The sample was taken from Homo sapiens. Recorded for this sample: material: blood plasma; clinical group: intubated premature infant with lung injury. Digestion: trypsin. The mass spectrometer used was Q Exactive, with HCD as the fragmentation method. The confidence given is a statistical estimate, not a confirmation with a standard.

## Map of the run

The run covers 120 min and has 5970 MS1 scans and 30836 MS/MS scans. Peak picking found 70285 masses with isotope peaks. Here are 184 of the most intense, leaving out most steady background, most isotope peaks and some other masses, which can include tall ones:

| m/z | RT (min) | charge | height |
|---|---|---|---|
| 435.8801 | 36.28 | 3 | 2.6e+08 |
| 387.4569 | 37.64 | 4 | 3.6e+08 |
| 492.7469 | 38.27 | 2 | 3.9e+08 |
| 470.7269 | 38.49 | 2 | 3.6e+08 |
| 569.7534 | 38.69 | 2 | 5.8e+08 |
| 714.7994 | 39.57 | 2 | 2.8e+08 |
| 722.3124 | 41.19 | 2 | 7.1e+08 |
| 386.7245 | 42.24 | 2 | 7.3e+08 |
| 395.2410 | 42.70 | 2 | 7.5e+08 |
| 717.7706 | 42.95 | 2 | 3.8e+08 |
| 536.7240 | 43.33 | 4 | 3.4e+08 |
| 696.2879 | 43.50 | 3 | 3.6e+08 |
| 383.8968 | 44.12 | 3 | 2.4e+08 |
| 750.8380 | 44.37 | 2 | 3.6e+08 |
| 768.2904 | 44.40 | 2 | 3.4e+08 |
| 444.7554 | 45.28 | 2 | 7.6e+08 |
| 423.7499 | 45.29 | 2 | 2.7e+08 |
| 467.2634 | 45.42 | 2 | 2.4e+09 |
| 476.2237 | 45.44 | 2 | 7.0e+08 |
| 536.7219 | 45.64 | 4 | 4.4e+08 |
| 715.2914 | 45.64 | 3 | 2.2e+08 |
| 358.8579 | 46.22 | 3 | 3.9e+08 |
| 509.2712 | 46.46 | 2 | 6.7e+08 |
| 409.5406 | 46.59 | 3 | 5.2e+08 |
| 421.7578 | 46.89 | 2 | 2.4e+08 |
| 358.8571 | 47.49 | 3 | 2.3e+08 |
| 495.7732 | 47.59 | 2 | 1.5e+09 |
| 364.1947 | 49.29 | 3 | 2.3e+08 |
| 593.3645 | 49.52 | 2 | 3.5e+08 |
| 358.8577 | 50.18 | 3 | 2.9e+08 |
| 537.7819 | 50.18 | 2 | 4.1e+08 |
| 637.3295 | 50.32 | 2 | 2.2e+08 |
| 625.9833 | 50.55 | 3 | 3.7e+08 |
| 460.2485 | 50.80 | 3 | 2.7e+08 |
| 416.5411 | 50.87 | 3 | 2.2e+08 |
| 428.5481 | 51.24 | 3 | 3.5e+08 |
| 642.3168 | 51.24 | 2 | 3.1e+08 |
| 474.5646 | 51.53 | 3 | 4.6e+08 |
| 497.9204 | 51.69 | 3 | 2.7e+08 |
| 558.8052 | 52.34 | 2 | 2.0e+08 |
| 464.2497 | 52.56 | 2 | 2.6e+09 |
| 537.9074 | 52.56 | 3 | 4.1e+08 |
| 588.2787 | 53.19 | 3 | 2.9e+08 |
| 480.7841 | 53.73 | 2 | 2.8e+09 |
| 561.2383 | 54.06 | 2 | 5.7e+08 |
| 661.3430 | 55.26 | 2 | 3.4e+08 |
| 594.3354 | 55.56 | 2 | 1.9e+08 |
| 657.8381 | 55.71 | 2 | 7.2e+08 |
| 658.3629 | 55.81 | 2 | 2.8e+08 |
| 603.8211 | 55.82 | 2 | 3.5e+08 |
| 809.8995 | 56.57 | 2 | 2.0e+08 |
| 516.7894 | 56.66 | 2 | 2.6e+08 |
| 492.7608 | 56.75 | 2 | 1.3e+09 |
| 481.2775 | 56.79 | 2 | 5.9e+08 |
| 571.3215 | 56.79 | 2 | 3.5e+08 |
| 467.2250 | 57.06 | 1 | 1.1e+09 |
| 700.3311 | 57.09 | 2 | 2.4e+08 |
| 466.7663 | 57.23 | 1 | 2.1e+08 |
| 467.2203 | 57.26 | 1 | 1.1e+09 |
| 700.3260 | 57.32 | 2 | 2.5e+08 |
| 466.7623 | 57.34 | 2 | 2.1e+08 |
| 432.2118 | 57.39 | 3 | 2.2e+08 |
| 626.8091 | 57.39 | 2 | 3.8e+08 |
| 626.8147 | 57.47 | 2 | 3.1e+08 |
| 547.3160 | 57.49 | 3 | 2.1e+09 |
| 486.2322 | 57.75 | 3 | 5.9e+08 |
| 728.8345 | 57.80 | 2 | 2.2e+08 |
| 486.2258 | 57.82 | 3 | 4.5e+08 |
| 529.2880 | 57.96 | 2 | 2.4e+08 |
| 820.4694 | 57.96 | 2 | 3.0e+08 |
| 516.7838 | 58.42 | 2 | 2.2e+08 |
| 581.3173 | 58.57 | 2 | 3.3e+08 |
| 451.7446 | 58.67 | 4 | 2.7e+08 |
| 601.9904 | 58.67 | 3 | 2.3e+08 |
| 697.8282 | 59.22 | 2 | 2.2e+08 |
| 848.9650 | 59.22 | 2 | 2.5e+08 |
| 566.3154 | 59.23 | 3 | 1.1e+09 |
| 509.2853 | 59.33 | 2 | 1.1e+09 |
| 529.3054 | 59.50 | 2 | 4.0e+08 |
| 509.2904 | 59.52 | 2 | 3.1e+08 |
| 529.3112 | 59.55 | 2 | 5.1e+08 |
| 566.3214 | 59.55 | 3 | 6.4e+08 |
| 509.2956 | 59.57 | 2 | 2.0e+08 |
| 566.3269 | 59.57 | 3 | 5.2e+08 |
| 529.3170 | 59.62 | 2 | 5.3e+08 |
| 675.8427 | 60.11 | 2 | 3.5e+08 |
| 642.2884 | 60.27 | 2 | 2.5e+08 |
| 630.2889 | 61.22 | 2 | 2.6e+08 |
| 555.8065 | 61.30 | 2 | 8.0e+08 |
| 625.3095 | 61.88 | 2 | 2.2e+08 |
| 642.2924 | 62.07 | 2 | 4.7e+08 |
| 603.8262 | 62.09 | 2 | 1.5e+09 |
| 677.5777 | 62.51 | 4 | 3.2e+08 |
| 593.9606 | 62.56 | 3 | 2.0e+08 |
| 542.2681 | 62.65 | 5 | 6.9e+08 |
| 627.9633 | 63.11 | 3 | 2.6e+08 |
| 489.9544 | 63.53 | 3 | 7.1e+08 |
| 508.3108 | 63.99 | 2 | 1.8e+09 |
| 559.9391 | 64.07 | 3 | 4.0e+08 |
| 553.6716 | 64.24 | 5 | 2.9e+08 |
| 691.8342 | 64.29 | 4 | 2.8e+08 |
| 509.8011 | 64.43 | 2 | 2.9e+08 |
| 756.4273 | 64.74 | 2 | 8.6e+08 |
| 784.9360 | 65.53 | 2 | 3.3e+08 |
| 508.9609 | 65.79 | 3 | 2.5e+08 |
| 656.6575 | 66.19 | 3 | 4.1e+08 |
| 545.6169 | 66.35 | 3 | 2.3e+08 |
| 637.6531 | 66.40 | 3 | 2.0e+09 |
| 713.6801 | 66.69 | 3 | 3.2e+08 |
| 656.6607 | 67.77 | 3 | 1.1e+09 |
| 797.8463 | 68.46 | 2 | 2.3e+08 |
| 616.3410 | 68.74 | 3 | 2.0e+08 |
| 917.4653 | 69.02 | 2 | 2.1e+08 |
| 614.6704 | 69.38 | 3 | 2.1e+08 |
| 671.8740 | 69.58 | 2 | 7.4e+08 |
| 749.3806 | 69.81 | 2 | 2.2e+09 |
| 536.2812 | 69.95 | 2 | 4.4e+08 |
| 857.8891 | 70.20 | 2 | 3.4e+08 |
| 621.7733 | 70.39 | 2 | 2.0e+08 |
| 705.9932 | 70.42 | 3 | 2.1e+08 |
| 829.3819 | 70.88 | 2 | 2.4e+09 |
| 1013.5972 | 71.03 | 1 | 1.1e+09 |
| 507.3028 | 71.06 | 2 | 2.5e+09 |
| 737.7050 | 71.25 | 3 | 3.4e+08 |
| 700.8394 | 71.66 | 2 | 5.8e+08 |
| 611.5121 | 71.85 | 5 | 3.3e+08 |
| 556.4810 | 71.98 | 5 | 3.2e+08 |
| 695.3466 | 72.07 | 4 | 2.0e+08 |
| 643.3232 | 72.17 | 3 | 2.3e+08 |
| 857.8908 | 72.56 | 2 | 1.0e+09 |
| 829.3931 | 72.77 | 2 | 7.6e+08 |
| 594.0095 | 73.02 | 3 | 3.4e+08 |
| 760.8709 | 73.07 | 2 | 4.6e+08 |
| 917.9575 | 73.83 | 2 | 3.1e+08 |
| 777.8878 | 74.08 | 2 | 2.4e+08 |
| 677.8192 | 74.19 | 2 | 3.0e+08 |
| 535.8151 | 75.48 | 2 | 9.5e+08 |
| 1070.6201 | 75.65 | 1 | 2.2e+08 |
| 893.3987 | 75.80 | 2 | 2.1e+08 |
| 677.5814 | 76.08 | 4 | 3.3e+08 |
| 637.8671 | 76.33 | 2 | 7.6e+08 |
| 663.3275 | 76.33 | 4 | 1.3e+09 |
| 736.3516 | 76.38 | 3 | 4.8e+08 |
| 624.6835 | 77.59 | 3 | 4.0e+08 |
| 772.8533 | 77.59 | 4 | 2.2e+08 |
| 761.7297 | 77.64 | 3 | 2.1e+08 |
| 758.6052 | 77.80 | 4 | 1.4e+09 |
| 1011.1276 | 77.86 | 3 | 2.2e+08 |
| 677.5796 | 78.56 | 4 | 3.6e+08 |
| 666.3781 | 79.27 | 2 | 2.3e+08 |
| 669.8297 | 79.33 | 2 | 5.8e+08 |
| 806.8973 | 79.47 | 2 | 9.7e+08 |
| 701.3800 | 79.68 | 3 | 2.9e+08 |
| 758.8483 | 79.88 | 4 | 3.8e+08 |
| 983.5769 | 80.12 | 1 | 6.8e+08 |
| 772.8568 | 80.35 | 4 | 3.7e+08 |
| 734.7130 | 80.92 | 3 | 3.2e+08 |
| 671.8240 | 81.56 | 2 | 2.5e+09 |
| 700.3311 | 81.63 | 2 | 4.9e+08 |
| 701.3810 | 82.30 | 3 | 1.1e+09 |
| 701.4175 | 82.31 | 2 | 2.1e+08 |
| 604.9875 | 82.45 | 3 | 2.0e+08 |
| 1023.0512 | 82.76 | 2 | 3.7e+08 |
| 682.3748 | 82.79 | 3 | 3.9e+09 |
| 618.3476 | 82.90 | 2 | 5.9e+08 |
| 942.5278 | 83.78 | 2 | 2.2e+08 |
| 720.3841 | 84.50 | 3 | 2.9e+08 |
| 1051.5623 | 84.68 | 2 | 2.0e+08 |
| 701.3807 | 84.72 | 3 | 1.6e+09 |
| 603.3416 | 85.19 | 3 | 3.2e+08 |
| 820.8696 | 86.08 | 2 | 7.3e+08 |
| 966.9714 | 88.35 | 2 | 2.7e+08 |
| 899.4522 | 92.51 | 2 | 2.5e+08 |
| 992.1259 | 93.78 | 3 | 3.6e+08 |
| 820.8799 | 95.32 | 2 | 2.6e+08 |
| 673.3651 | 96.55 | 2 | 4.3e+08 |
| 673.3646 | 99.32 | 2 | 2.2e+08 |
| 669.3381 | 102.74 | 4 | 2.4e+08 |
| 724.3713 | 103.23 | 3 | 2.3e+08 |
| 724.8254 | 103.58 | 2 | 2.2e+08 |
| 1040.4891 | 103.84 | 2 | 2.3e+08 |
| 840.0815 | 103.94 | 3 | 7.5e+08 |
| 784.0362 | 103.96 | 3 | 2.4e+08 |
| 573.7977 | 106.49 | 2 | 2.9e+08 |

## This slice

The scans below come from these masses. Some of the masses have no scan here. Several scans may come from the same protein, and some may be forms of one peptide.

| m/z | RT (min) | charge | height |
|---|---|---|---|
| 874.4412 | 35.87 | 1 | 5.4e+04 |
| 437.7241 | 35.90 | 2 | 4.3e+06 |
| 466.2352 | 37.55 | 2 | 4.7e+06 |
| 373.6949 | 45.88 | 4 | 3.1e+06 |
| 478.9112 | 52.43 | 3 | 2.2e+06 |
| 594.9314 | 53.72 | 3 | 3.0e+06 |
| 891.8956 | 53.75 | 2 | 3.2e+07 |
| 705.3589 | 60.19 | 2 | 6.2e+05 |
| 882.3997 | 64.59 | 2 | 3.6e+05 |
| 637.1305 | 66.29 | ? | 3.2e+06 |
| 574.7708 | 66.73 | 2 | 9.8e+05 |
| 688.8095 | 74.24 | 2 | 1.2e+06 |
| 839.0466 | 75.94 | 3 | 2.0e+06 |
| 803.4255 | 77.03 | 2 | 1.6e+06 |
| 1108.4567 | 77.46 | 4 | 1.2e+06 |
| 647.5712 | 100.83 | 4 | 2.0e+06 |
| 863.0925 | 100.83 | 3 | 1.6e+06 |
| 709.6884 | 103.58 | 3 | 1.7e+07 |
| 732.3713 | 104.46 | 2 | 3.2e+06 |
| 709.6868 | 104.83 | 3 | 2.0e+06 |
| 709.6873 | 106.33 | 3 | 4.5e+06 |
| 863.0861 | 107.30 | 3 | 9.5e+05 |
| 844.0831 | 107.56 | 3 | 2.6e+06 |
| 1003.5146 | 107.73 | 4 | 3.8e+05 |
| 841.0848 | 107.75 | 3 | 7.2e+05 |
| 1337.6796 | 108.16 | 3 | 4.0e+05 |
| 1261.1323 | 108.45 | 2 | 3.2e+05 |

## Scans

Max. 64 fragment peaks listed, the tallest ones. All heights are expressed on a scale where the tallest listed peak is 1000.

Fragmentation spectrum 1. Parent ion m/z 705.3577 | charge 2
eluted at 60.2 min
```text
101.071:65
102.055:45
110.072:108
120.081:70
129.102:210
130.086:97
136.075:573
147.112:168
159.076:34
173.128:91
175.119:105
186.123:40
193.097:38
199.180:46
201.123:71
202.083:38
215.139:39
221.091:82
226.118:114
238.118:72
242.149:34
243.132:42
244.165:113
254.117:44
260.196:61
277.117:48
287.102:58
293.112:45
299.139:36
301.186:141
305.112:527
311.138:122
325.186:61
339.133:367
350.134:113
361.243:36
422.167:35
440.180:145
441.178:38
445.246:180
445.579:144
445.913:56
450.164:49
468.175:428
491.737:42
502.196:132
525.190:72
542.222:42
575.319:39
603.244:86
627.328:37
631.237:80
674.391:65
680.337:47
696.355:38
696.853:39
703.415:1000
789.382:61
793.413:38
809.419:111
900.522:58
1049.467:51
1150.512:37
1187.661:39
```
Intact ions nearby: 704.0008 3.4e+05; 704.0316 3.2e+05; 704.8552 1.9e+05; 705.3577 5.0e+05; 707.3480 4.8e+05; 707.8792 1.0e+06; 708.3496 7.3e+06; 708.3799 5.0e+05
Peptide matches:
  ARE[+57.0215]DIFMETLK | 15%
  ARED[+57.0215]IFMETLK | 10%
  [+57.0215]-AREDIFMETLK | 5%
These differ only in where the modification sits.
From: Zinc-alpha-2-glycoprotein (AZGP1, P25311), if the peptide is right
Peak annotations, taking the likeliest candidate: 102.06 is imm(E); 120.08 is imm(F); 129.10 is y1-H2O; 130.09 is y1-NH3; 147.11 is y1; 260.20 is y2; 361.24 is y3; 696.36 is p-H2O++; 696.85 is p-H2O++ iso1; 789.38 is b6; 1049.47 is b8; 1150.51 is b9

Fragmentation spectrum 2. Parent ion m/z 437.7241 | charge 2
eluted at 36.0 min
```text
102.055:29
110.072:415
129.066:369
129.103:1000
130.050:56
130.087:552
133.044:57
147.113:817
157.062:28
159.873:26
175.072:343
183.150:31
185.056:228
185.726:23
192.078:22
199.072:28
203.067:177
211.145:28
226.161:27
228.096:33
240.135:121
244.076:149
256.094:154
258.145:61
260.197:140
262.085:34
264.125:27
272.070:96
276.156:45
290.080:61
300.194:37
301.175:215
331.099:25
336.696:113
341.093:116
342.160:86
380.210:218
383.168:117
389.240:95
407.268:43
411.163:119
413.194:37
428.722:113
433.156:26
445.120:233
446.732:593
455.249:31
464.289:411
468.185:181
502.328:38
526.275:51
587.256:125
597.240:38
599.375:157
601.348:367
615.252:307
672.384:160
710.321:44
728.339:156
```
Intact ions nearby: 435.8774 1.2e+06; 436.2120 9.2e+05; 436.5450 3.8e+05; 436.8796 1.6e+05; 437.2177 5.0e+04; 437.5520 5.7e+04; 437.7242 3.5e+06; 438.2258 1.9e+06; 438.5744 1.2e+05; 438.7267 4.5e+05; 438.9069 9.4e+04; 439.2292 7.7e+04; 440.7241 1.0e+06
Peptide matches:
  DSAHGFLK | 99%
From: Serotransferrin (TF, P02787)
Peak annotations: 110.07 is imm(H); 129.10 is y1-H2O; 130.09 is y1-NH3; 147.11 is y1; 175.07 is a2; 185.06 is b2-H2O; 203.07 is b2; 256.09 is b3-H2O; 260.20 is y2; 301.18 is y5++; 336.70 is y6++; 342.16 is internal HGF; 380.21 is y7++; 383.17 is a4; 407.27 is y3; 411.16 is b4; 413.19 is internal AHGF; 428.72 is p-H2O++; 464.29 is y4; 468.19 is b5; 587.26 is a6; 597.24 is b6-H2O; 601.35 is y5; 615.25 is b6; 672.38 is y6; 710.32 is b7-H2O; 728.34 is b7

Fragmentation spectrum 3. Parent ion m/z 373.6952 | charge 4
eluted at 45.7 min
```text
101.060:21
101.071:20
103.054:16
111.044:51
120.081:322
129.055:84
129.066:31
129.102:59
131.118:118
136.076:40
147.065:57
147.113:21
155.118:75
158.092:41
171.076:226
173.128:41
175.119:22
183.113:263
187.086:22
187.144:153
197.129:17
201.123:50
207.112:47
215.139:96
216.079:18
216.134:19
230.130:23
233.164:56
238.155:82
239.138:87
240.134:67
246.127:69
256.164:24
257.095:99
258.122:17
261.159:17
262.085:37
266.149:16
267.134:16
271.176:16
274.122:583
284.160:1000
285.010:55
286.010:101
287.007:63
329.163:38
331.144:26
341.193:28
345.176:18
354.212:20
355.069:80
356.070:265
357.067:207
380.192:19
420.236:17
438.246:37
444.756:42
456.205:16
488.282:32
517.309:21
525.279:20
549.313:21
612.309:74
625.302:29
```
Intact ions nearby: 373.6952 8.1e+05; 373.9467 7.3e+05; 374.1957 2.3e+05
Peptide matches:
  SKEFQLFSSPHGK | 90%
From: Serotransferrin (TF, P02787)
Peak annotations: 101.07 is imm(Q); 120.08 is imm(F); 129.10 is y1-H2O; 147.11 is y1; 216.13 is b2; 341.19 is y3; 345.18 is b3; 380.19 is y7++; 420.24 is y4-H2O; 438.25 is y4; 525.28 is y5; 612.31 is y6

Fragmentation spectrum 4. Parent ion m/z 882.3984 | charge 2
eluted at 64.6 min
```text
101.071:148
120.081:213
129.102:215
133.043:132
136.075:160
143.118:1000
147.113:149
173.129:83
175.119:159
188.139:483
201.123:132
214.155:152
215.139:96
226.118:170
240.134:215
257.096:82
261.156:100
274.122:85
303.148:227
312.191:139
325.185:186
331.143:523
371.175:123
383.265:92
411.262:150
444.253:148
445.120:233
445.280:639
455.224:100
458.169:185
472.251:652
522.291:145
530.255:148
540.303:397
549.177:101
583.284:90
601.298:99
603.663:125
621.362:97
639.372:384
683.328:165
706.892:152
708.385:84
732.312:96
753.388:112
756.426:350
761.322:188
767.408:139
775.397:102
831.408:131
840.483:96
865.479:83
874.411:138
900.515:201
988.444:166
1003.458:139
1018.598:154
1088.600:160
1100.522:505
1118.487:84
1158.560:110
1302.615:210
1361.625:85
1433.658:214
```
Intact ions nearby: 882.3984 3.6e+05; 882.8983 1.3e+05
Peptide matches:
  [+57.0215]-LC[+57.0215]MGSGLNLC[+57.0215]EPNNK | 85%
From: Serotransferrin (TF, P02787)
Peak annotations: 129.10 is y1-H2O; 133.04 is imm(C(cam)); 143.12 is a1; 147.11 is y1; 261.16 is y2; 303.15 is a2; 331.14 is b2; 455.22 is y4-NH3; 472.25 is y4; 583.28 is y5-H2O; 601.30 is y5; 761.32 is y6; 874.41 is y7; 988.44 is y8; 1003.46 is b9; 1158.56 is y10; 1302.62 is y12; 1433.66 is y13

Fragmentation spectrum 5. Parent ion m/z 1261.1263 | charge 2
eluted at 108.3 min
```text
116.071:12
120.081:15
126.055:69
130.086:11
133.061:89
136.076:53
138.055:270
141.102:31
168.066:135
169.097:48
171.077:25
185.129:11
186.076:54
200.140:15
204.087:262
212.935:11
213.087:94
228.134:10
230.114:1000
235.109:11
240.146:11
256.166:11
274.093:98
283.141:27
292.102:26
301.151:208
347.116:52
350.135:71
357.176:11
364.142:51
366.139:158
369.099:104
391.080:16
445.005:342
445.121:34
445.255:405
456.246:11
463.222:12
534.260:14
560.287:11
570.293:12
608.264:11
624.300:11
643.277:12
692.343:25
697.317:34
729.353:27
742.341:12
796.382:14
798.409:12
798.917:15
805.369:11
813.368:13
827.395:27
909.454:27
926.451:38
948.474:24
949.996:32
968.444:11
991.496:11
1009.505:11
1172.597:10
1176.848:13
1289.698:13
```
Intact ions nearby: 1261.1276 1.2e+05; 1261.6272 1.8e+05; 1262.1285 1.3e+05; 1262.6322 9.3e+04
Peptide matches:
  AIAANEADAVTLDAGLVYDAYLAPN | 90%
From: Serotransferrin (TF, P02787)
Peak annotations: 133.06 is y1; 136.08 is imm(Y); 185.13 is b2; 213.09 is y2-NH3; 230.11 is y2; 256.17 is b3; 283.14 is y3-H2O; 301.15 is y3; 350.14 is internal YDA; 357.18 is internal ADAV; 463.22 is internal DAYL; 570.29 is b6; 624.30 is b7-NH3; 827.40 is b9; 926.45 is b10; 1009.51 is b11-H2O

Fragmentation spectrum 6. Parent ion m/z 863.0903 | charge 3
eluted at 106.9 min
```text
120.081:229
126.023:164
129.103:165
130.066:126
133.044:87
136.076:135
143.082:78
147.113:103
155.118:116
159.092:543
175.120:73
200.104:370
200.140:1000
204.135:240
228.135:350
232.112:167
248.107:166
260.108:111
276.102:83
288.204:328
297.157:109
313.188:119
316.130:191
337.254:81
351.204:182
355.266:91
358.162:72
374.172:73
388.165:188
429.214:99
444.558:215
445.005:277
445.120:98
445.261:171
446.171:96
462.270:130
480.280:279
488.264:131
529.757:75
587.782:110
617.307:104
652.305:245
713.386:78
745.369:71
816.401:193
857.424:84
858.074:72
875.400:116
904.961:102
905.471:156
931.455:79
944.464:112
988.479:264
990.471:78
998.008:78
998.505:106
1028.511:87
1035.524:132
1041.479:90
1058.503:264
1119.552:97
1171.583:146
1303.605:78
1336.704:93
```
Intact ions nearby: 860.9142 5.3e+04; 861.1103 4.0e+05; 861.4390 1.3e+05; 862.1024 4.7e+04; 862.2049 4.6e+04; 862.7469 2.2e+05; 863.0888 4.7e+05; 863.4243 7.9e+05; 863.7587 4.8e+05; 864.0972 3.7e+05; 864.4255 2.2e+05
Peptide matches:
  [+57.0215]-SMGGKEDLIWELLNQAQEHFGK | 45%
  SM[+57.0215]GGKEDLIWELLNQAQEHFGK | 15%
  SMGGK[+57.0215]EDLIWELLNQAQEHFGK | 10%
These differ only in where the modification sits.
From: Serotransferrin (TF, P02787), if the peptide is right
Peak annotations, taking the likeliest candidate: 120.08 is imm(F); 129.10 is y1-H2O; 147.11 is y1; 159.09 is imm(W); 204.14 is y2; 248.11 is a2; 276.10 is b2; 351.20 is y3; 358.16 is internal EDL; 429.21 is internal IWE; 488.26 is y4; 529.76 is y9++; 587.78 is b10++; 617.31 is y5; 652.31 is b11++; 745.37 is y6; 816.40 is y7; 857.42 is p-NH3+++; 875.40 is b8; 944.46 is y8; 988.48 is b9; 1035.52 is y17++; 1041.48 is y9-NH3; 1058.50 is y9; 1171.58 is y10; 1303.61 is b11

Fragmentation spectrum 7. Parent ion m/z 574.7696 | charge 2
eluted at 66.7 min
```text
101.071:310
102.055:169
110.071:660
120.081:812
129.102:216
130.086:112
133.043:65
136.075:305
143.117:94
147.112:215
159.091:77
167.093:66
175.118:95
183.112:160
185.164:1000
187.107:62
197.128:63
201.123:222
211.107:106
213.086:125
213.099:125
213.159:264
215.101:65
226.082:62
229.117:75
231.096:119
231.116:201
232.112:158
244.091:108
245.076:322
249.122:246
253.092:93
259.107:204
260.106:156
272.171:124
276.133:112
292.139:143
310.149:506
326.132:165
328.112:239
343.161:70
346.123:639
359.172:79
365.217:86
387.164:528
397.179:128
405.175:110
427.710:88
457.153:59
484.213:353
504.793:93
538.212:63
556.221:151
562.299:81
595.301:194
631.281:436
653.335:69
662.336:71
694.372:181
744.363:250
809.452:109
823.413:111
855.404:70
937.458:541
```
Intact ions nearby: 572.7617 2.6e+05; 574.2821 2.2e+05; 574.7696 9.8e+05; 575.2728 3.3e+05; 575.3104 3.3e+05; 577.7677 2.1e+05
Peptide matches:
  EFQLFSSPHG | 99%
From: Serotransferrin (TF, P02787)
Peak annotations: 101.07 is imm(Q); 102.06 is a1; 110.07 is imm(H); 120.08 is imm(F); 213.10 is y2; 249.12 is a2; 259.11 is b2-H2O; 292.14 is y3-H2O; 310.15 is y3; 387.16 is b3-H2O; 397.18 is y4; 405.18 is b3; 427.71 is y8-H2O++; 484.21 is y5; 631.28 is y6; 744.36 is y7

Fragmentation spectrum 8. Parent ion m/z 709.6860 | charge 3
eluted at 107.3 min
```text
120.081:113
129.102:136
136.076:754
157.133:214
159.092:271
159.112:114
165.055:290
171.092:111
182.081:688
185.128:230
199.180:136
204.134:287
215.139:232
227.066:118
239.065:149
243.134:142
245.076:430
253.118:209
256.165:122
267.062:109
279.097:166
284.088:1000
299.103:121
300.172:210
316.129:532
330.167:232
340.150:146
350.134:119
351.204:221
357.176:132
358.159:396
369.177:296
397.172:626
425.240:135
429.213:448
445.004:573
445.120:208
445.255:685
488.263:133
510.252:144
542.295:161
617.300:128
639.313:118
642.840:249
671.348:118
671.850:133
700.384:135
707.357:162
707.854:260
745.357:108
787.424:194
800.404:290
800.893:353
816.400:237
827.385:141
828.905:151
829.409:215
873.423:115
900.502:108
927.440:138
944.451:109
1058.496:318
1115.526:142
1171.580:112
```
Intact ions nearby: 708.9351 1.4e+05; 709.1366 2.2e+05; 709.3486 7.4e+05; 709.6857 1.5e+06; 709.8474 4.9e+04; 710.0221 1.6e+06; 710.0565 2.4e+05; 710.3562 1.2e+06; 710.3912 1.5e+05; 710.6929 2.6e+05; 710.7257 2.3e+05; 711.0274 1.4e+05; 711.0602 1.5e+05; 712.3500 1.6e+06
Peptide matches:
  EDLIWE[+57.0215]LLNQAQEHFGK | 60%
From: Serotransferrin (TF, P02787), if the peptide is right
Peak annotations: 120.08 is imm(F); 129.10 is y1-H2O; 159.09 is imm(W); 204.13 is y2; 227.07 is b2-H2O; 245.08 is b2; 330.17 is a3; 340.15 is b3-H2O; 351.20 is y3; 358.16 is b3; 488.26 is y4; 617.30 is y5; 639.31 is b5-H2O; 642.84 is y11++; 745.36 is y6; 816.40 is y7; 828.91 is y13++; 829.41 is y13++ iso1; 927.44 is y8-NH3; 944.45 is y8; 1058.50 is y9; 1171.58 is y10

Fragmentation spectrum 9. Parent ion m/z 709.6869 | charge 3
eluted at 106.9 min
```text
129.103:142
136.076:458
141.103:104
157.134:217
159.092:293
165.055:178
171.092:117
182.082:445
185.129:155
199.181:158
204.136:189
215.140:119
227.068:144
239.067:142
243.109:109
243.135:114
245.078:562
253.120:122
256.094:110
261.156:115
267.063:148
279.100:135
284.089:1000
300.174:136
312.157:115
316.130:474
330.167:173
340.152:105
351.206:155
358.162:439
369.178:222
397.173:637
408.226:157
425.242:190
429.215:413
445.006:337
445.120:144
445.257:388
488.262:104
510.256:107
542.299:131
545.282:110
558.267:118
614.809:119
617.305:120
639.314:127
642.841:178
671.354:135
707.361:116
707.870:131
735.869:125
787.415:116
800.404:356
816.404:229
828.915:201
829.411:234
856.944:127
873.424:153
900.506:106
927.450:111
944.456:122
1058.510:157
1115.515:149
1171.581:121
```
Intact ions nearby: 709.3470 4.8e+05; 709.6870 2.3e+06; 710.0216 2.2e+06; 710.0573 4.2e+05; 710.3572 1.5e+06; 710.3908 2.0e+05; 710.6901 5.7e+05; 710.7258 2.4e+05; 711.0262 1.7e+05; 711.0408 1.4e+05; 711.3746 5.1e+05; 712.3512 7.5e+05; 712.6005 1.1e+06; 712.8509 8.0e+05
Peptide matches: unidentified

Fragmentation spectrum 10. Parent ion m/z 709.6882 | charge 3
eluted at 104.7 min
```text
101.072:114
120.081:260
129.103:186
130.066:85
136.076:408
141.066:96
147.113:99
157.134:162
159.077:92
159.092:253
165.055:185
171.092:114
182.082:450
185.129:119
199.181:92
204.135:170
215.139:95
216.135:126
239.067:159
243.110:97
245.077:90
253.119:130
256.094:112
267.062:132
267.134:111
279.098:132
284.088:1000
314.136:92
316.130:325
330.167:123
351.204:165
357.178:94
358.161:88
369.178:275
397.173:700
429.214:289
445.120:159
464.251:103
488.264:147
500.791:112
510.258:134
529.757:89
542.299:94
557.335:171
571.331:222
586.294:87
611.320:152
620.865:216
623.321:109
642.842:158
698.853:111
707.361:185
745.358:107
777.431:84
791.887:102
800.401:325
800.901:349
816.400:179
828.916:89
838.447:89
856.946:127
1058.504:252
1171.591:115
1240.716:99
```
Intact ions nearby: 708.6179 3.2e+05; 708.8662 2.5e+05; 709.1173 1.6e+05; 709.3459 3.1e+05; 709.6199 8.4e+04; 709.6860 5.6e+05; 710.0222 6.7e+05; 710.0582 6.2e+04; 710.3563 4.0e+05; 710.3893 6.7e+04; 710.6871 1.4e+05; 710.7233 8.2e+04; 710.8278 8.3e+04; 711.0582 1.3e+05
Peptide matches:
  E[+57.0215]DLIWELLNQAQEHFGK | 35%
  ED[+57.0215]LIWELLNQAQEHFGK | 35%
These differ only in where the modification sits.
From: Serotransferrin (TF, P02787), if the peptide is right
Peak annotations, taking the likeliest candidate: 101.07 is imm(Q); 120.08 is imm(F); 129.10 is y1-H2O; 147.11 is y1; 159.08 is a1; 159.09 is imm(W); 204.14 is y2; 243.11 is internal NQ; 284.09 is b2-H2O; 316.13 is internal WE; 351.20 is y3; 397.17 is b3-H2O; 429.21 is internal IWE; 488.26 is y4; 510.26 is b4-H2O; 529.76 is y9++; 542.30 is internal LIWE; 586.29 is y10++; 642.84 is y11++; 698.85 is y12-NH3++; 707.36 is y12++; 745.36 is y6; 791.89 is y13-NH3++; 800.40 is y13++; 800.90 is y13++ iso1; 816.40 is y7; 856.95 is y14++; 1058.50 is y9; 1171.59 is y10

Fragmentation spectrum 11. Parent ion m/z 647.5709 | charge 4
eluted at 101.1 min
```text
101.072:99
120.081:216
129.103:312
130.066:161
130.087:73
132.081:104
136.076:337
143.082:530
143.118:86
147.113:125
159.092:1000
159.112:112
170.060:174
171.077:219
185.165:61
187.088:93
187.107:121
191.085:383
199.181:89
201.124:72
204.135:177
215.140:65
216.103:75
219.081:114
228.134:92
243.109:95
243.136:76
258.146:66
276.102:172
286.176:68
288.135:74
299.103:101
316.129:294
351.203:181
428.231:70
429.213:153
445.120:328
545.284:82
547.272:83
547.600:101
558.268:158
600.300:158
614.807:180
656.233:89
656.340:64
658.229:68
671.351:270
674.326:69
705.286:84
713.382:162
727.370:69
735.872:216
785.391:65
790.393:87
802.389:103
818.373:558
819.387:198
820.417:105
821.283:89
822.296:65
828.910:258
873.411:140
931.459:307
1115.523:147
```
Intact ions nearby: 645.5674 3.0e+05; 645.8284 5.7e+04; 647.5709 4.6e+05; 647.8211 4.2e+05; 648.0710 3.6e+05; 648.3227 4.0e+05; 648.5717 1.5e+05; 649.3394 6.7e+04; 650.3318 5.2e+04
Peptide matches:
  SMGGKEDLIWELLNQAQEH[+57.0215]FGK | 90%
From: Serotransferrin (TF, P02787)
Peak annotations: 101.07 is imm(Q); 120.08 is imm(F); 129.10 is y1-H2O; 130.09 is y1-NH3; 147.11 is y1; 159.09 is imm(W); 187.11 is y2-NH3; 191.09 is a2; 204.14 is y2; 215.14 is internal EL-CO; 219.08 is b2; 228.13 is internal LN; 243.11 is internal NQ; 243.14 is internal EL; 258.15 is internal KE; 276.10 is b3; 288.14 is internal WE-CO; 316.13 is internal WE; 351.20 is y3; 429.21 is internal IWE; 545.28 is y4; 558.27 is y9++; 614.81 is y10++; 671.35 is y11++; 674.33 is y5; 705.29 is b7; 735.87 is y12++; 785.39 is b14-NH3++; 802.39 is y6; 818.37 is b8; 828.91 is y13++; 931.46 is b9; 1115.52 is y9

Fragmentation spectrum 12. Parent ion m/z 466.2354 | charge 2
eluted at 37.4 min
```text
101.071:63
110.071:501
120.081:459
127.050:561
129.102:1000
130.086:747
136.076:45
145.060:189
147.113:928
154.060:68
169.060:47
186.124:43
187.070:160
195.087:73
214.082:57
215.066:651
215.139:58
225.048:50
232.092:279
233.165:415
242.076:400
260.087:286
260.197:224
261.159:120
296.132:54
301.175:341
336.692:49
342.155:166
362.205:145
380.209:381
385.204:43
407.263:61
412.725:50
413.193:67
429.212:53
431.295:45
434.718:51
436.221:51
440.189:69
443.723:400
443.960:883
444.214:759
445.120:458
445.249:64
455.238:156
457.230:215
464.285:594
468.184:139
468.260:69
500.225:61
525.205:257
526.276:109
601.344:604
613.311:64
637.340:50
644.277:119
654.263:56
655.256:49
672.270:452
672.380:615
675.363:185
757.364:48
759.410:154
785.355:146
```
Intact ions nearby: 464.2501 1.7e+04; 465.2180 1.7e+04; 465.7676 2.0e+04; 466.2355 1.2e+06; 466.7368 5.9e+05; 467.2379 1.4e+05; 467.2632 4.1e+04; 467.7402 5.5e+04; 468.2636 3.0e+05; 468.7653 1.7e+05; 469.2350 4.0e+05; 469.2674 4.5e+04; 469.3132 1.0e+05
Against scan 2, the neutral mass is about 57.02 Da heavier. Recurring here: that scan's y2, y3, y4, y5, y5++, y6, y6++ and y7++. Moved by the same mass: that scan's b2 to 260.09, b4 to 468.18, b5 to 525.21, b6 to 672.27, b7 to 785.36.
Peptide matches:
  [+57.0215]-DSAHGFLK | 80%
  D[+57.0215]SAHGFLK | 10%
These differ only in where the modification sits.
From: Serotransferrin (TF, P02787)
Peak annotations, taking the likeliest candidate: 110.07 is imm(H); 120.08 is imm(F); 129.10 is y1-H2O; 130.09 is y1-NH3; 145.06 is a1; 147.11 is y1; 195.09 is internal HG; 232.09 is a2; 233.17 is internal FL-CO; 242.08 is b2-H2O; 260.09 is b2; 260.20 is y2; 261.16 is internal FL; 296.13 is internal SAH; 301.18 is y5++; 336.69 is y6++; 342.16 is internal HGF; 380.21 is y7++; 407.26 is y3; 413.19 is internal AHGF; 440.19 is a4; 455.24 is internal HGFL; 457.23 is p-H2O++; 464.29 is y4; 468.18 is b4; 525.21 is b5; 601.34 is y5; 644.28 is a6; 654.26 is b6-H2O; 672.27 is b6; 672.38 is y6; 757.36 is a7; 759.41 is y7; 785.36 is b7

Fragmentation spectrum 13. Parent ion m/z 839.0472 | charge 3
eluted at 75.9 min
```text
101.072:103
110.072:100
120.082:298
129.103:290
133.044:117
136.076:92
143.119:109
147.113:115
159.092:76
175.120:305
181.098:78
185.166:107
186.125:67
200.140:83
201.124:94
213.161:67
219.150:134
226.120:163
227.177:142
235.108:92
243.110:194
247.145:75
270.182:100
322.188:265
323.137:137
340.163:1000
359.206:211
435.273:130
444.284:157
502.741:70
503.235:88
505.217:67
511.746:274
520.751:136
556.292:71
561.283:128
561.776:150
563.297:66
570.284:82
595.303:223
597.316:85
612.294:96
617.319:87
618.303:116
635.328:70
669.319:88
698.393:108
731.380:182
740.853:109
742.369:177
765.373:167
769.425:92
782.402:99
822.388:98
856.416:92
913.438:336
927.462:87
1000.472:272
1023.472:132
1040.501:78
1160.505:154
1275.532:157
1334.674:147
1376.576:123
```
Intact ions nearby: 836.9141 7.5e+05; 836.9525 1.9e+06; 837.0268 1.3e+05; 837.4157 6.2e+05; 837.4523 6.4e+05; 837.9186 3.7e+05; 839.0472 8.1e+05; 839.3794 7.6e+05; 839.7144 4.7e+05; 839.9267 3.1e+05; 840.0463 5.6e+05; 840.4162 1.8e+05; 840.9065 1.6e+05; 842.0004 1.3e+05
Peptide matches:
  QQQHLFGSNVTDC[+57.0215]SGNFC[+57.0215]LFR | 99%
From: Serotransferrin (TF, P02787)
Peak annotations: 101.07 is a1; 110.07 is imm(H); 120.08 is imm(F); 133.04 is imm(C(cam)); 175.12 is y1; 201.12 is internal VT; 322.19 is y2; 435.27 is y3; 505.22 is b4-NH3; 511.75 is b9-H2O++; 520.75 is b9++; 561.28 is b10-H2O++; 561.78 is b10-NH3++; 570.28 is b10++; 595.30 is y4; 612.29 is b11-NH3++; 617.32 is b5-H2O; 618.30 is b5-NH3; 635.33 is b5; 669.32 is b12-H2O++; 742.37 is y5; 765.37 is b6-NH3; 782.40 is b6; 822.39 is b7-NH3; 856.42 is y6; 913.44 is y7; 1000.47 is y8; 1023.47 is b9-NH3; 1040.50 is b9; 1160.51 is y9; 1275.53 is y10; 1376.58 is y11

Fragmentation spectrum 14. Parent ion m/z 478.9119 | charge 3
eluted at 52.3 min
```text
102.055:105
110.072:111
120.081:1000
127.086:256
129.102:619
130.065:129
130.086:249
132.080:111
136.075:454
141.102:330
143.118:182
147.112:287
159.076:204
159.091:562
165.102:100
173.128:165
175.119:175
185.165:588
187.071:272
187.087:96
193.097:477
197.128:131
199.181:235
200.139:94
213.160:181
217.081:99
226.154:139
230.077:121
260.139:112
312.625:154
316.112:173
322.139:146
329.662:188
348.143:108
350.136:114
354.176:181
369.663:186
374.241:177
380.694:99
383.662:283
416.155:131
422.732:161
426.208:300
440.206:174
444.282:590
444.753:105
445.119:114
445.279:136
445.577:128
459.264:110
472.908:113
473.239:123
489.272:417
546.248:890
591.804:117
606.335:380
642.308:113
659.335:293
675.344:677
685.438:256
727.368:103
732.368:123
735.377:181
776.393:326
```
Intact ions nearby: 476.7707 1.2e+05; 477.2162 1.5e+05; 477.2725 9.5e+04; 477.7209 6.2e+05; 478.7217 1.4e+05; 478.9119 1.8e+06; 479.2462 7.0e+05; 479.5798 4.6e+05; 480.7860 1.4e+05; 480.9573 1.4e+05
Peptide matches:
  KSASD[+57.0215]LTWDNLK | 35%
  [+57.0215]-KSASDLTWDNLK | 25%
  K[+57.0215]SASDLTWDNLK | 10%
These differ only in where the modification sits.
From: Serotransferrin (TF, P02787), if the peptide is right
Peak annotations, taking the likeliest candidate: 129.10 is y1-H2O; 130.09 is y1-NH3; 147.11 is y1; 159.09 is imm(W); 329.66 is y5-NH3++; 374.24 is y3; 380.69 is b7++; 416.16 is internal WDN; 472.91 is p-H2O+++; 473.24 is p-NH3+++; 489.27 is y4; 546.25 is b5; 642.31 is b6-NH3; 659.34 is b6; 675.34 is y5; 776.39 is y6

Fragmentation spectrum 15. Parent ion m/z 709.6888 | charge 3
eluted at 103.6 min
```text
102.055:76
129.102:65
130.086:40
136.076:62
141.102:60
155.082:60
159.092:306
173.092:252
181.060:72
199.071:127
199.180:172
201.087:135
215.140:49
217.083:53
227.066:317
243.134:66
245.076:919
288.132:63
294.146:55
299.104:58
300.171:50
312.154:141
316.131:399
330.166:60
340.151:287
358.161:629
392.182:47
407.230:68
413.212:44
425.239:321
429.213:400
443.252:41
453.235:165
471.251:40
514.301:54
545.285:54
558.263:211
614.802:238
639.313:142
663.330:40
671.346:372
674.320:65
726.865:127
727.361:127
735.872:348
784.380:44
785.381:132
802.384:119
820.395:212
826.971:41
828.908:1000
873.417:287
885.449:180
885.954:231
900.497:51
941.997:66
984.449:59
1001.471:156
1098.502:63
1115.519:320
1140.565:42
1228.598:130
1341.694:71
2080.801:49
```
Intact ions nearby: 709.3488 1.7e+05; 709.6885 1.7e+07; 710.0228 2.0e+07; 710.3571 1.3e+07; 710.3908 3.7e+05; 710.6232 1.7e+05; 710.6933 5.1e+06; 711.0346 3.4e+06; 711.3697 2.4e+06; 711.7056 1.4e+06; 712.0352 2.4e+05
Relative to scan 11, the neutral mass is about 460.21 Da lighter. The peaks in common include scan 11's y5, y6, y9, y9++, y10++, y11++, y12++ and y13++. Shifted by that mass: scan 11's b7 to 245.08 (b2 here), b8 to 358.16 (b3 here), b9 to 471.25 (b4 here).
Peptide matches:
  EDLIWELLNQAQEH[+57.0215]FGK | 70%
From: Serotransferrin (TF, P02787), if the peptide is right
Peak annotations: 102.06 is a1; 129.10 is y1-H2O; 130.09 is y1-NH3; 159.09 is imm(W); 215.14 is internal EL-CO; 217.08 is a2; 227.07 is b2-H2O; 243.13 is internal EL; 245.08 is b2; 288.13 is internal WE-CO; 300.17 is internal IW; 316.13 is internal WE; 330.17 is a3; 340.15 is b3-H2O; 358.16 is b3; 429.21 is internal IWE; 443.25 is a4; 453.24 is b4-H2O; 471.25 is b4; 545.29 is y4; 558.26 is y9++; 614.80 is y10++; 639.31 is b5-H2O; 671.35 is y11++; 674.32 is y5; 726.87 is y12-H2O++; 727.36 is y12-NH3++; 735.87 is y12++; 784.38 is y6-H2O; 802.38 is y6; 820.40 is y13-NH3++; 828.91 is y13++; 873.42 is y7; 885.45 is y14++; 885.95 is y14++ iso1; 942.00 is y15++; 984.45 is y8-NH3; 1001.47 is y8; 1098.50 is y9-NH3; 1115.52 is y9; 1228.60 is y10; 1341.69 is y11

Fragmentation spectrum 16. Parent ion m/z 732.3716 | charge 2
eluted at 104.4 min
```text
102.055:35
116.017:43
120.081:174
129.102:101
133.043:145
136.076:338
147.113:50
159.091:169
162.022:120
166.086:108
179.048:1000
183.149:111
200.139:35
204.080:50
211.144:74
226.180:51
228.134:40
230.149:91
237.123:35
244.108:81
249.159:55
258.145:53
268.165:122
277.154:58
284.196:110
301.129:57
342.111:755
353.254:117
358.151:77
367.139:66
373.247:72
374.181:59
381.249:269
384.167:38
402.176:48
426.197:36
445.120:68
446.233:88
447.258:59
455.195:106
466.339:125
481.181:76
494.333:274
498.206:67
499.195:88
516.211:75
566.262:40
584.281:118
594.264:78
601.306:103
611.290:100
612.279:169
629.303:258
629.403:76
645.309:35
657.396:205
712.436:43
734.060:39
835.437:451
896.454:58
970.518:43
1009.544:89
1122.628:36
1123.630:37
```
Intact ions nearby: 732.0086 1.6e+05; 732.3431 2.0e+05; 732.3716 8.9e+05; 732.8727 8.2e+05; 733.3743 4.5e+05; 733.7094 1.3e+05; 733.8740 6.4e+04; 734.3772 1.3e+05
Peptide matches:
  SAGWNIPIGLLYC[+57.0215] | 99%
From: Serotransferrin (TF, P02787)
Peak annotations: 133.04 is imm(C(cam)); 136.08 is imm(Y); 159.09 is imm(W); 179.05 is y1; 183.15 is internal IP-CO; 200.14 is internal NI-CO; 211.14 is internal IP; 228.13 is internal NI; 244.11 is internal GW; 249.16 is internal LY-CO; 268.17 is internal PIG; 277.15 is internal LY; 284.20 is internal IGL; 301.13 is internal WN; 342.11 is y2; 358.15 is internal GWN; 374.18 is a4; 381.25 is internal IPIG; 384.17 is b4-H2O; 402.18 is b4; 447.26 is internal GLLY; 455.20 is y3; 494.33 is internal PIGLL; 498.21 is b5-H2O; 499.20 is b5-NH3; 601.31 is a6; 611.29 is b6-H2O; 612.28 is b6-NH3; 629.30 is b6; 657.40 is internal PIGLLY; 835.44 is y7; 896.45 is b9; 1009.54 is b10; 1122.63 is b11; 1123.63 is b11 iso1

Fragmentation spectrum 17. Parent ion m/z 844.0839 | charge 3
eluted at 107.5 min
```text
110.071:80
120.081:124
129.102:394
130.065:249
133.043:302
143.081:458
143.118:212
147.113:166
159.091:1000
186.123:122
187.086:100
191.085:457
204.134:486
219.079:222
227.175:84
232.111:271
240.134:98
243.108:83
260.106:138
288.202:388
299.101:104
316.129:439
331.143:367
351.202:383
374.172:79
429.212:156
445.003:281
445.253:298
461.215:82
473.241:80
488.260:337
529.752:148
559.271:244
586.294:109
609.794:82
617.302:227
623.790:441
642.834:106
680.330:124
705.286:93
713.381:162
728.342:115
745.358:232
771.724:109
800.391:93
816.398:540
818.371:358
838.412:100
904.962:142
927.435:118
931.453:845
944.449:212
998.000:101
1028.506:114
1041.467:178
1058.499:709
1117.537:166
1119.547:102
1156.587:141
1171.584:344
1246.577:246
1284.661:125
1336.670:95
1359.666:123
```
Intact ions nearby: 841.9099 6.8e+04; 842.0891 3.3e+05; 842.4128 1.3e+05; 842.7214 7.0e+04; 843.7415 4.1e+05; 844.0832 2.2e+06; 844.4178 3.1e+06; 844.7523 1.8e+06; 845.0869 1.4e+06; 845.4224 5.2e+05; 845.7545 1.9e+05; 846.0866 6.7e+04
Relative to scan 11, this peptide measures about 57.02 Da lighter. Recurring here: scan 11's b2, b7, b8, b9, y1, y2 and y3. Shifted by that mass, divided by the ion's charge: that scan's y4 to 488.26, y5 to 617.30, y6 to 745.36, y9 to 1058.50, y9++ to 529.75.
Peptide matches:
  SMGGKEDLIWELLNQAQEHFGK | 99%
From: Serotransferrin (TF, P02787)
Peak annotations: 110.07 is imm(H); 120.08 is imm(F); 129.10 is y1-H2O; 147.11 is y1; 159.09 is imm(W); 186.12 is y2-H2O; 191.09 is a2; 204.13 is y2; 219.08 is b2; 227.18 is internal LI; 243.11 is internal NQ; 316.13 is internal WE; 351.20 is y3; 429.21 is internal IWE; 461.22 is b5; 488.26 is y4; 529.75 is y9++; 559.27 is b10++; 586.29 is y10++; 617.30 is y5; 623.79 is b11++; 642.83 is y11++; 680.33 is b12++; 705.29 is b7; 728.34 is y6-NH3; 745.36 is y6; 800.39 is y13++; 816.40 is y7; 818.37 is b8; 838.41 is p-NH3+++; 904.96 is y15-NH3++; 927.44 is y8-NH3; 931.45 is b9; 944.45 is y8; 1041.47 is y9-NH3; 1058.50 is y9; 1117.54 is b10; 1156.59 is y20++; 1171.58 is y10; 1246.58 is b11; 1284.66 is y11; 1359.67 is b12

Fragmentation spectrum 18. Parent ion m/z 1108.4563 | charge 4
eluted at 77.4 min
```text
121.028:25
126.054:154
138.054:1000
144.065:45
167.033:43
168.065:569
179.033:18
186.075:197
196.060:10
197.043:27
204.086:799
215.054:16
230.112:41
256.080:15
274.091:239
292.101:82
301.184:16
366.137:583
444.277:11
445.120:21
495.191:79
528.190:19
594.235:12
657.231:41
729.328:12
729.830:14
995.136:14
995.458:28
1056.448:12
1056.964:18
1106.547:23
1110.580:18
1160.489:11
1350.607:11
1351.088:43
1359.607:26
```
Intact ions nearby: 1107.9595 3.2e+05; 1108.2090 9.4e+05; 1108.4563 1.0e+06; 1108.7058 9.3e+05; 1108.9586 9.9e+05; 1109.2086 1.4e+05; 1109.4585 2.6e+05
Peptide matches: unidentified

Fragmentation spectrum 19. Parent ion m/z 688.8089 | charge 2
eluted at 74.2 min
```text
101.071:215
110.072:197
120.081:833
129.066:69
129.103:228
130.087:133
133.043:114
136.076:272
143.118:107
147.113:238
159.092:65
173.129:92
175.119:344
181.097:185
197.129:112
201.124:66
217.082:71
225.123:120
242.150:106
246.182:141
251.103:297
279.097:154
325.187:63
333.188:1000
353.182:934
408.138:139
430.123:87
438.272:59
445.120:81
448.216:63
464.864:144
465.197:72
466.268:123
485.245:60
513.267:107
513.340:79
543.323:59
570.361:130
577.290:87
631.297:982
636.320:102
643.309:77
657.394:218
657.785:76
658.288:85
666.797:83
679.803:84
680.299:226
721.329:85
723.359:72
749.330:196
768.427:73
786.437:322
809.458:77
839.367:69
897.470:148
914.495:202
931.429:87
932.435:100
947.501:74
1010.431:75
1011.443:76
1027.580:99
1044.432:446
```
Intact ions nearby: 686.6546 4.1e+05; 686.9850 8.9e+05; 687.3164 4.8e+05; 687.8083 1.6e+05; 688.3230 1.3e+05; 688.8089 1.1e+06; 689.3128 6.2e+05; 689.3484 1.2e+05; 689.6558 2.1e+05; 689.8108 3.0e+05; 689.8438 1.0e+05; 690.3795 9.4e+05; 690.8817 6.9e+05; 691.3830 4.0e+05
Peptide matches:
  DYELLC[+57.0215]LDGTR with a sodium ion in place of a proton (+21.982 Da) (unlocalised) | 90%
From: Serotransferrin (TF, P02787)
Peak annotations: 133.04 is imm(C(cam)); 136.08 is imm(Y); 175.12 is y1; 251.10 is a2; 279.10 is b2; 333.19 is y3; 430.12 is b3; 448.22 is y4; 631.30 is y10++; 679.80 is p-H2O++; 680.30 is p-NH3++; 721.33 is y6; 947.50 is y8; 1044.43 is b8

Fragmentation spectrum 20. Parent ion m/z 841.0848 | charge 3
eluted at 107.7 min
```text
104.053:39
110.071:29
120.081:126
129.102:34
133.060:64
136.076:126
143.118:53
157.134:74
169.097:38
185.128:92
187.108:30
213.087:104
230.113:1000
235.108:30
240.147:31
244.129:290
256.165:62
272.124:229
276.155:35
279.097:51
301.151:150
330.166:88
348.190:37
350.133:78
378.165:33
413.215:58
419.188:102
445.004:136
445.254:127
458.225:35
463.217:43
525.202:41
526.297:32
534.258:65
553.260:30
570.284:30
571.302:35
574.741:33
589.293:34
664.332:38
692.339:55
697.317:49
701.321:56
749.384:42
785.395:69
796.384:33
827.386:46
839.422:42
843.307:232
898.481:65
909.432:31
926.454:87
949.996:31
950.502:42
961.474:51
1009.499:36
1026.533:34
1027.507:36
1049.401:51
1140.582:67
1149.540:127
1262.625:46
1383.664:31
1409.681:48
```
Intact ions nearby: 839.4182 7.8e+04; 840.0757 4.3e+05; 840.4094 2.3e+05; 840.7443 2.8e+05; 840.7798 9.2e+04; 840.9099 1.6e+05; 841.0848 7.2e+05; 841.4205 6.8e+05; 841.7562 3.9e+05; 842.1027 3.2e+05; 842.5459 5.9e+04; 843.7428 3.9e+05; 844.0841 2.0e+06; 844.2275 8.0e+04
Same neutral mass as scan 5, in a different charge state. Recurring here: scan 5's b2, b3, b6, b9, b10, y1, y2 and y3.
Peptide matches:
  AIAANEADAVTLDAGLVYDAYLAPN | 90%
From: Serotransferrin (TF, P02787)
Peak annotations: 133.06 is y1; 136.08 is imm(Y); 157.13 is a2; 185.13 is b2; 213.09 is y2-NH3; 230.11 is y2; 256.17 is b3; 301.15 is y3; 330.17 is internal TLD; 348.19 is internal AYL; 350.13 is internal YDA; 378.17 is internal VYD; 463.22 is internal DAYL; 553.26 is b6-NH3; 570.28 is b6; 827.39 is b9; 909.43 is b10-NH3; 926.45 is b10; 1009.50 is b11-H2O; 1027.51 is b11; 1140.58 is b12; 1383.66 is b15

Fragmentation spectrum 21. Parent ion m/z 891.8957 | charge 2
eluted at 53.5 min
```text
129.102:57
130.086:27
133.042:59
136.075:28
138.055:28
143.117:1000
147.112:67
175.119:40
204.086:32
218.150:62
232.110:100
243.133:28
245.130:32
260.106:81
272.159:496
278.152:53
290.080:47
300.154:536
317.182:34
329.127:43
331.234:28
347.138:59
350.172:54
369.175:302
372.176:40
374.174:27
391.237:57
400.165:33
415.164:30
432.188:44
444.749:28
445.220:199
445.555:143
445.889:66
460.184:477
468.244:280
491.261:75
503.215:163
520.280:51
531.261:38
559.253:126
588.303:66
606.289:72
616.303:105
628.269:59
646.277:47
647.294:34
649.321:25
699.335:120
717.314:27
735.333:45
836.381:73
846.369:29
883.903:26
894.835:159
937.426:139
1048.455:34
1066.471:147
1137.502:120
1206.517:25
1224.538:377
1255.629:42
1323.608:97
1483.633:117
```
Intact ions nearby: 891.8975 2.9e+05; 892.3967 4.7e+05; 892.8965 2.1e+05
Peptide matches:
  [+57.0215]-IEC[+57.0215]VSAETTEDC[+57.0215]IAK | 60%
  IE[+57.0215]C[+57.0215]VSAETTEDC[+57.0215]IAK | 10%
These differ only in where the modification sits.
From: Serotransferrin (TF, P02787), if the peptide is right
Peak annotations, taking the likeliest candidate: 129.10 is y1-H2O; 130.09 is y1-NH3; 133.04 is imm(C(cam)); 143.12 is a1; 147.11 is y1; 218.15 is y2; 232.11 is internal C[+57.0215]V-CO; 260.11 is internal C[+57.0215]V; 272.16 is a2; 290.08 is internal EC[+57.0215]; 300.15 is b2; 329.13 is internal C[+57.0215]VS-H2O; 331.23 is y3; 347.14 is internal C[+57.0215]VS; 432.19 is a3; 460.18 is b3; 491.26 is y4; 531.26 is a4; 559.25 is b4; 606.29 is y5; 628.27 is b5-H2O; 646.28 is b5; 717.31 is b6; 735.33 is y6; 836.38 is y7; 846.37 is b7; 937.43 is y8; 1048.46 is b9; 1066.47 is y9; 1137.50 is y10; 1206.52 is y11-H2O; 1224.54 is y11; 1323.61 is y12; 1483.63 is y13

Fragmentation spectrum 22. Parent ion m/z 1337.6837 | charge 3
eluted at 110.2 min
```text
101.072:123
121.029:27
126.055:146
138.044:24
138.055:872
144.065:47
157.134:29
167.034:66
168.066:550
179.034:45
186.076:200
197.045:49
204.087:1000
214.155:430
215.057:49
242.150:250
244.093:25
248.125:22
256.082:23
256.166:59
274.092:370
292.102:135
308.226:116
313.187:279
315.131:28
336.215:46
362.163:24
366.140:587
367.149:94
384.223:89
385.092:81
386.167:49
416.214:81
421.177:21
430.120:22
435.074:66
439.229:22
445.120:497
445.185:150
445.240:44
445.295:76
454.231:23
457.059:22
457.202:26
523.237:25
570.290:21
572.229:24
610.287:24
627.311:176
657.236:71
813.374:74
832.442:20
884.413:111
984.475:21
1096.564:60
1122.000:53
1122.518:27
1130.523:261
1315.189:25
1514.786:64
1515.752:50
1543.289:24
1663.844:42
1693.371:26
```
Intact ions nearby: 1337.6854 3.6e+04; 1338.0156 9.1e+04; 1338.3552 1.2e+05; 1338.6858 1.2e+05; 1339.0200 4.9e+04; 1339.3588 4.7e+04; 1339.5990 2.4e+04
Peptide matches:
  [+57.0215]-AIAANEADAVTLDAGLVYDAYLAPNNLKPVVAEFYGSK | 35%
From: Serotransferrin (TF, P02787), if the peptide is right
Peak annotations: 101.07 is a1; 214.16 is a2; 242.15 is b2; 244.09 is internal DAG; 256.17 is internal IAA; 313.19 is b3; 315.13 is internal ANE; 384.22 is b4; 386.17 is internal AANE; 439.23 is internal PNNL; 454.23 is y4; 610.29 is b6-NH3; 627.31 is b6; 813.37 is b8; 884.41 is b9; 1096.56 is y10; 1514.79 is y28++

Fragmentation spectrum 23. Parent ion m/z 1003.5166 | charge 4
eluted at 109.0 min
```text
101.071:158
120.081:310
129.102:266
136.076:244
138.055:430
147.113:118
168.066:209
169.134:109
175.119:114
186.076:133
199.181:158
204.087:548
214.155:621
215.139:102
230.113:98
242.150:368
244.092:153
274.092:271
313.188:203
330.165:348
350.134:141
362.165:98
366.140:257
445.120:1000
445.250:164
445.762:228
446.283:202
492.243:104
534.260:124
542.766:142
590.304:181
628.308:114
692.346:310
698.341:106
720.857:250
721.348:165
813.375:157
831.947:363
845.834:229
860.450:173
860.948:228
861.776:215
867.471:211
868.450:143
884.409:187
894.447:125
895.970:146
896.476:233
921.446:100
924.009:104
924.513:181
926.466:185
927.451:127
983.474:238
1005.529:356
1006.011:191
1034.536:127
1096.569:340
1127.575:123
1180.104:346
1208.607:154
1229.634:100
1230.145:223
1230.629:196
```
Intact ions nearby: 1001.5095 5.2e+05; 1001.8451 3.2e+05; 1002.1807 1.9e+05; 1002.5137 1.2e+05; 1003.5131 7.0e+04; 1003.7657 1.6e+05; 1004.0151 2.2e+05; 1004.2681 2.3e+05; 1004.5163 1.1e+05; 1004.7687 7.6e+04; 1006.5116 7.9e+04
Peptide matches:
  [+57.0215]-AIAANEADAVTLDAGLVYDAYLAPNNLKPVVAEFYGSK | 35%
From: Serotransferrin (TF, P02787), if the peptide is right
Peak annotations: 101.07 is a1; 120.08 is imm(F); 129.10 is y1-H2O; 136.08 is imm(Y); 147.11 is y1; 214.16 is a2; 242.15 is b2; 244.09 is internal DAG; 313.19 is b3; 330.17 is internal TLD; 350.13 is internal YDA; 698.34 is b7; 813.38 is b8; 831.95 is y15++; 867.47 is y16++; 884.41 is b9; 924.01 is y17++; 924.51 is y17++ iso1; 983.47 is b10; 1005.53 is y18++; 1096.57 is y10; 1180.10 is y21++; 1229.63 is y22++; 1230.15 is y22++ iso1

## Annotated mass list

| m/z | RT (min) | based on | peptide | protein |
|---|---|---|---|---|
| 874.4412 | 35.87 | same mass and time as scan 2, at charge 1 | DSAHGFLK | TF |
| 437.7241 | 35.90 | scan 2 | DSAHGFLK | TF |
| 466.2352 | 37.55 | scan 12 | [+57.0215]-DSAHGFLK (site uncertain) | TF |
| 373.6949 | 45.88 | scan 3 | SKEFQLFSSPHGK | TF |
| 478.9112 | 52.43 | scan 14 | KSASD[+57.0215]LTWDNLK (only a guess) | TF, if the peptide is right |
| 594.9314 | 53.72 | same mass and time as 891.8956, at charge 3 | [+57.0215]-IEC[+57.0215]VSAETTEDC[+57.0215]IAK (uncertain) | TF, if the peptide is right |
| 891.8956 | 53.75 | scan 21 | [+57.0215]-IEC[+57.0215]VSAETTEDC[+57.0215]IAK (uncertain) | TF, if the peptide is right |
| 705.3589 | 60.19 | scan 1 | ARE[+57.0215]DIFMETLK (only a guess) | AZGP1, if the peptide is right |
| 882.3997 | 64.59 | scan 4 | [+57.0215]-LC[+57.0215]MGSGLNLC[+57.0215]EPNNK | TF |
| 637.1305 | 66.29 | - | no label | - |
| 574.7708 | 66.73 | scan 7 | EFQLFSSPHG | TF |
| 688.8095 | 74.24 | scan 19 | DYELLC[+57.0215]LDGTR, carrying a sodium ion in place of a proton (+21.982 Da) at an undetermined site | TF |
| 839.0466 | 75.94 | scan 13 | QQQHLFGSNVTDC[+57.0215]SGNFC[+57.0215]LFR | TF |
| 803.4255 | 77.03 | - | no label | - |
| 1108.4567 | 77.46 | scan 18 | no label | - |
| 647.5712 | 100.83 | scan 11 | SMGGKEDLIWELLNQAQEH[+57.0215]FGK | TF |
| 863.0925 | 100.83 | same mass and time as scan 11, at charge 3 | SMGGKEDLIWELLNQAQEH[+57.0215]FGK | TF |
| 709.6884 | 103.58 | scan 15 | EDLIWELLNQAQEH[+57.0215]FGK (uncertain) | TF, if the peptide is right |
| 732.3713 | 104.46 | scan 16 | SAGWNIPIGLLYC[+57.0215] | TF |
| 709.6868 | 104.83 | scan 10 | E[+57.0215]DLIWELLNQAQEHFGK (only a guess) | TF, if the peptide is right |
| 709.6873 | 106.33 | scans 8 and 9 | EDLIWE[+57.0215]LLNQAQEHFGK (uncertain) | TF, if the peptide is right |
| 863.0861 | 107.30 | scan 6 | [+57.0215]-SMGGKEDLIWELLNQAQEHFGK (only a guess) | TF, if the peptide is right |
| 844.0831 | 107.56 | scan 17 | SMGGKEDLIWELLNQAQEHFGK | TF |
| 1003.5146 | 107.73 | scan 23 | [+57.0215]-AIAANEADAVTLDAGLVYDAYLAPNNLKPVVAEFYGSK (only a guess) | TF, if the peptide is right |
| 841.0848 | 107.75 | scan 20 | AIAANEADAVTLDAGLVYDAYLAPN | TF |
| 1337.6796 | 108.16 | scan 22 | [+57.0215]-AIAANEADAVTLDAGLVYDAYLAPNNLKPVVAEFYGSK (only a guess) | TF, if the peptide is right |
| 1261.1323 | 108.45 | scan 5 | AIAANEADAVTLDAGLVYDAYLAPN | TF |

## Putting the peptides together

- Scans 2, 3, 4, 5, 7, 11, 12, 13, 16, 17, 19 and 20: 9 peptides of Serotransferrin (TF, P02787). These scans cover residues 70-94, 144-156, 274-295, 298-310, 316-323, 516-530, 577-587 and 622-642 of its 698 residues. Scans 6, 8, 10, 14, 15, 21, 22 and 23 may belong here too.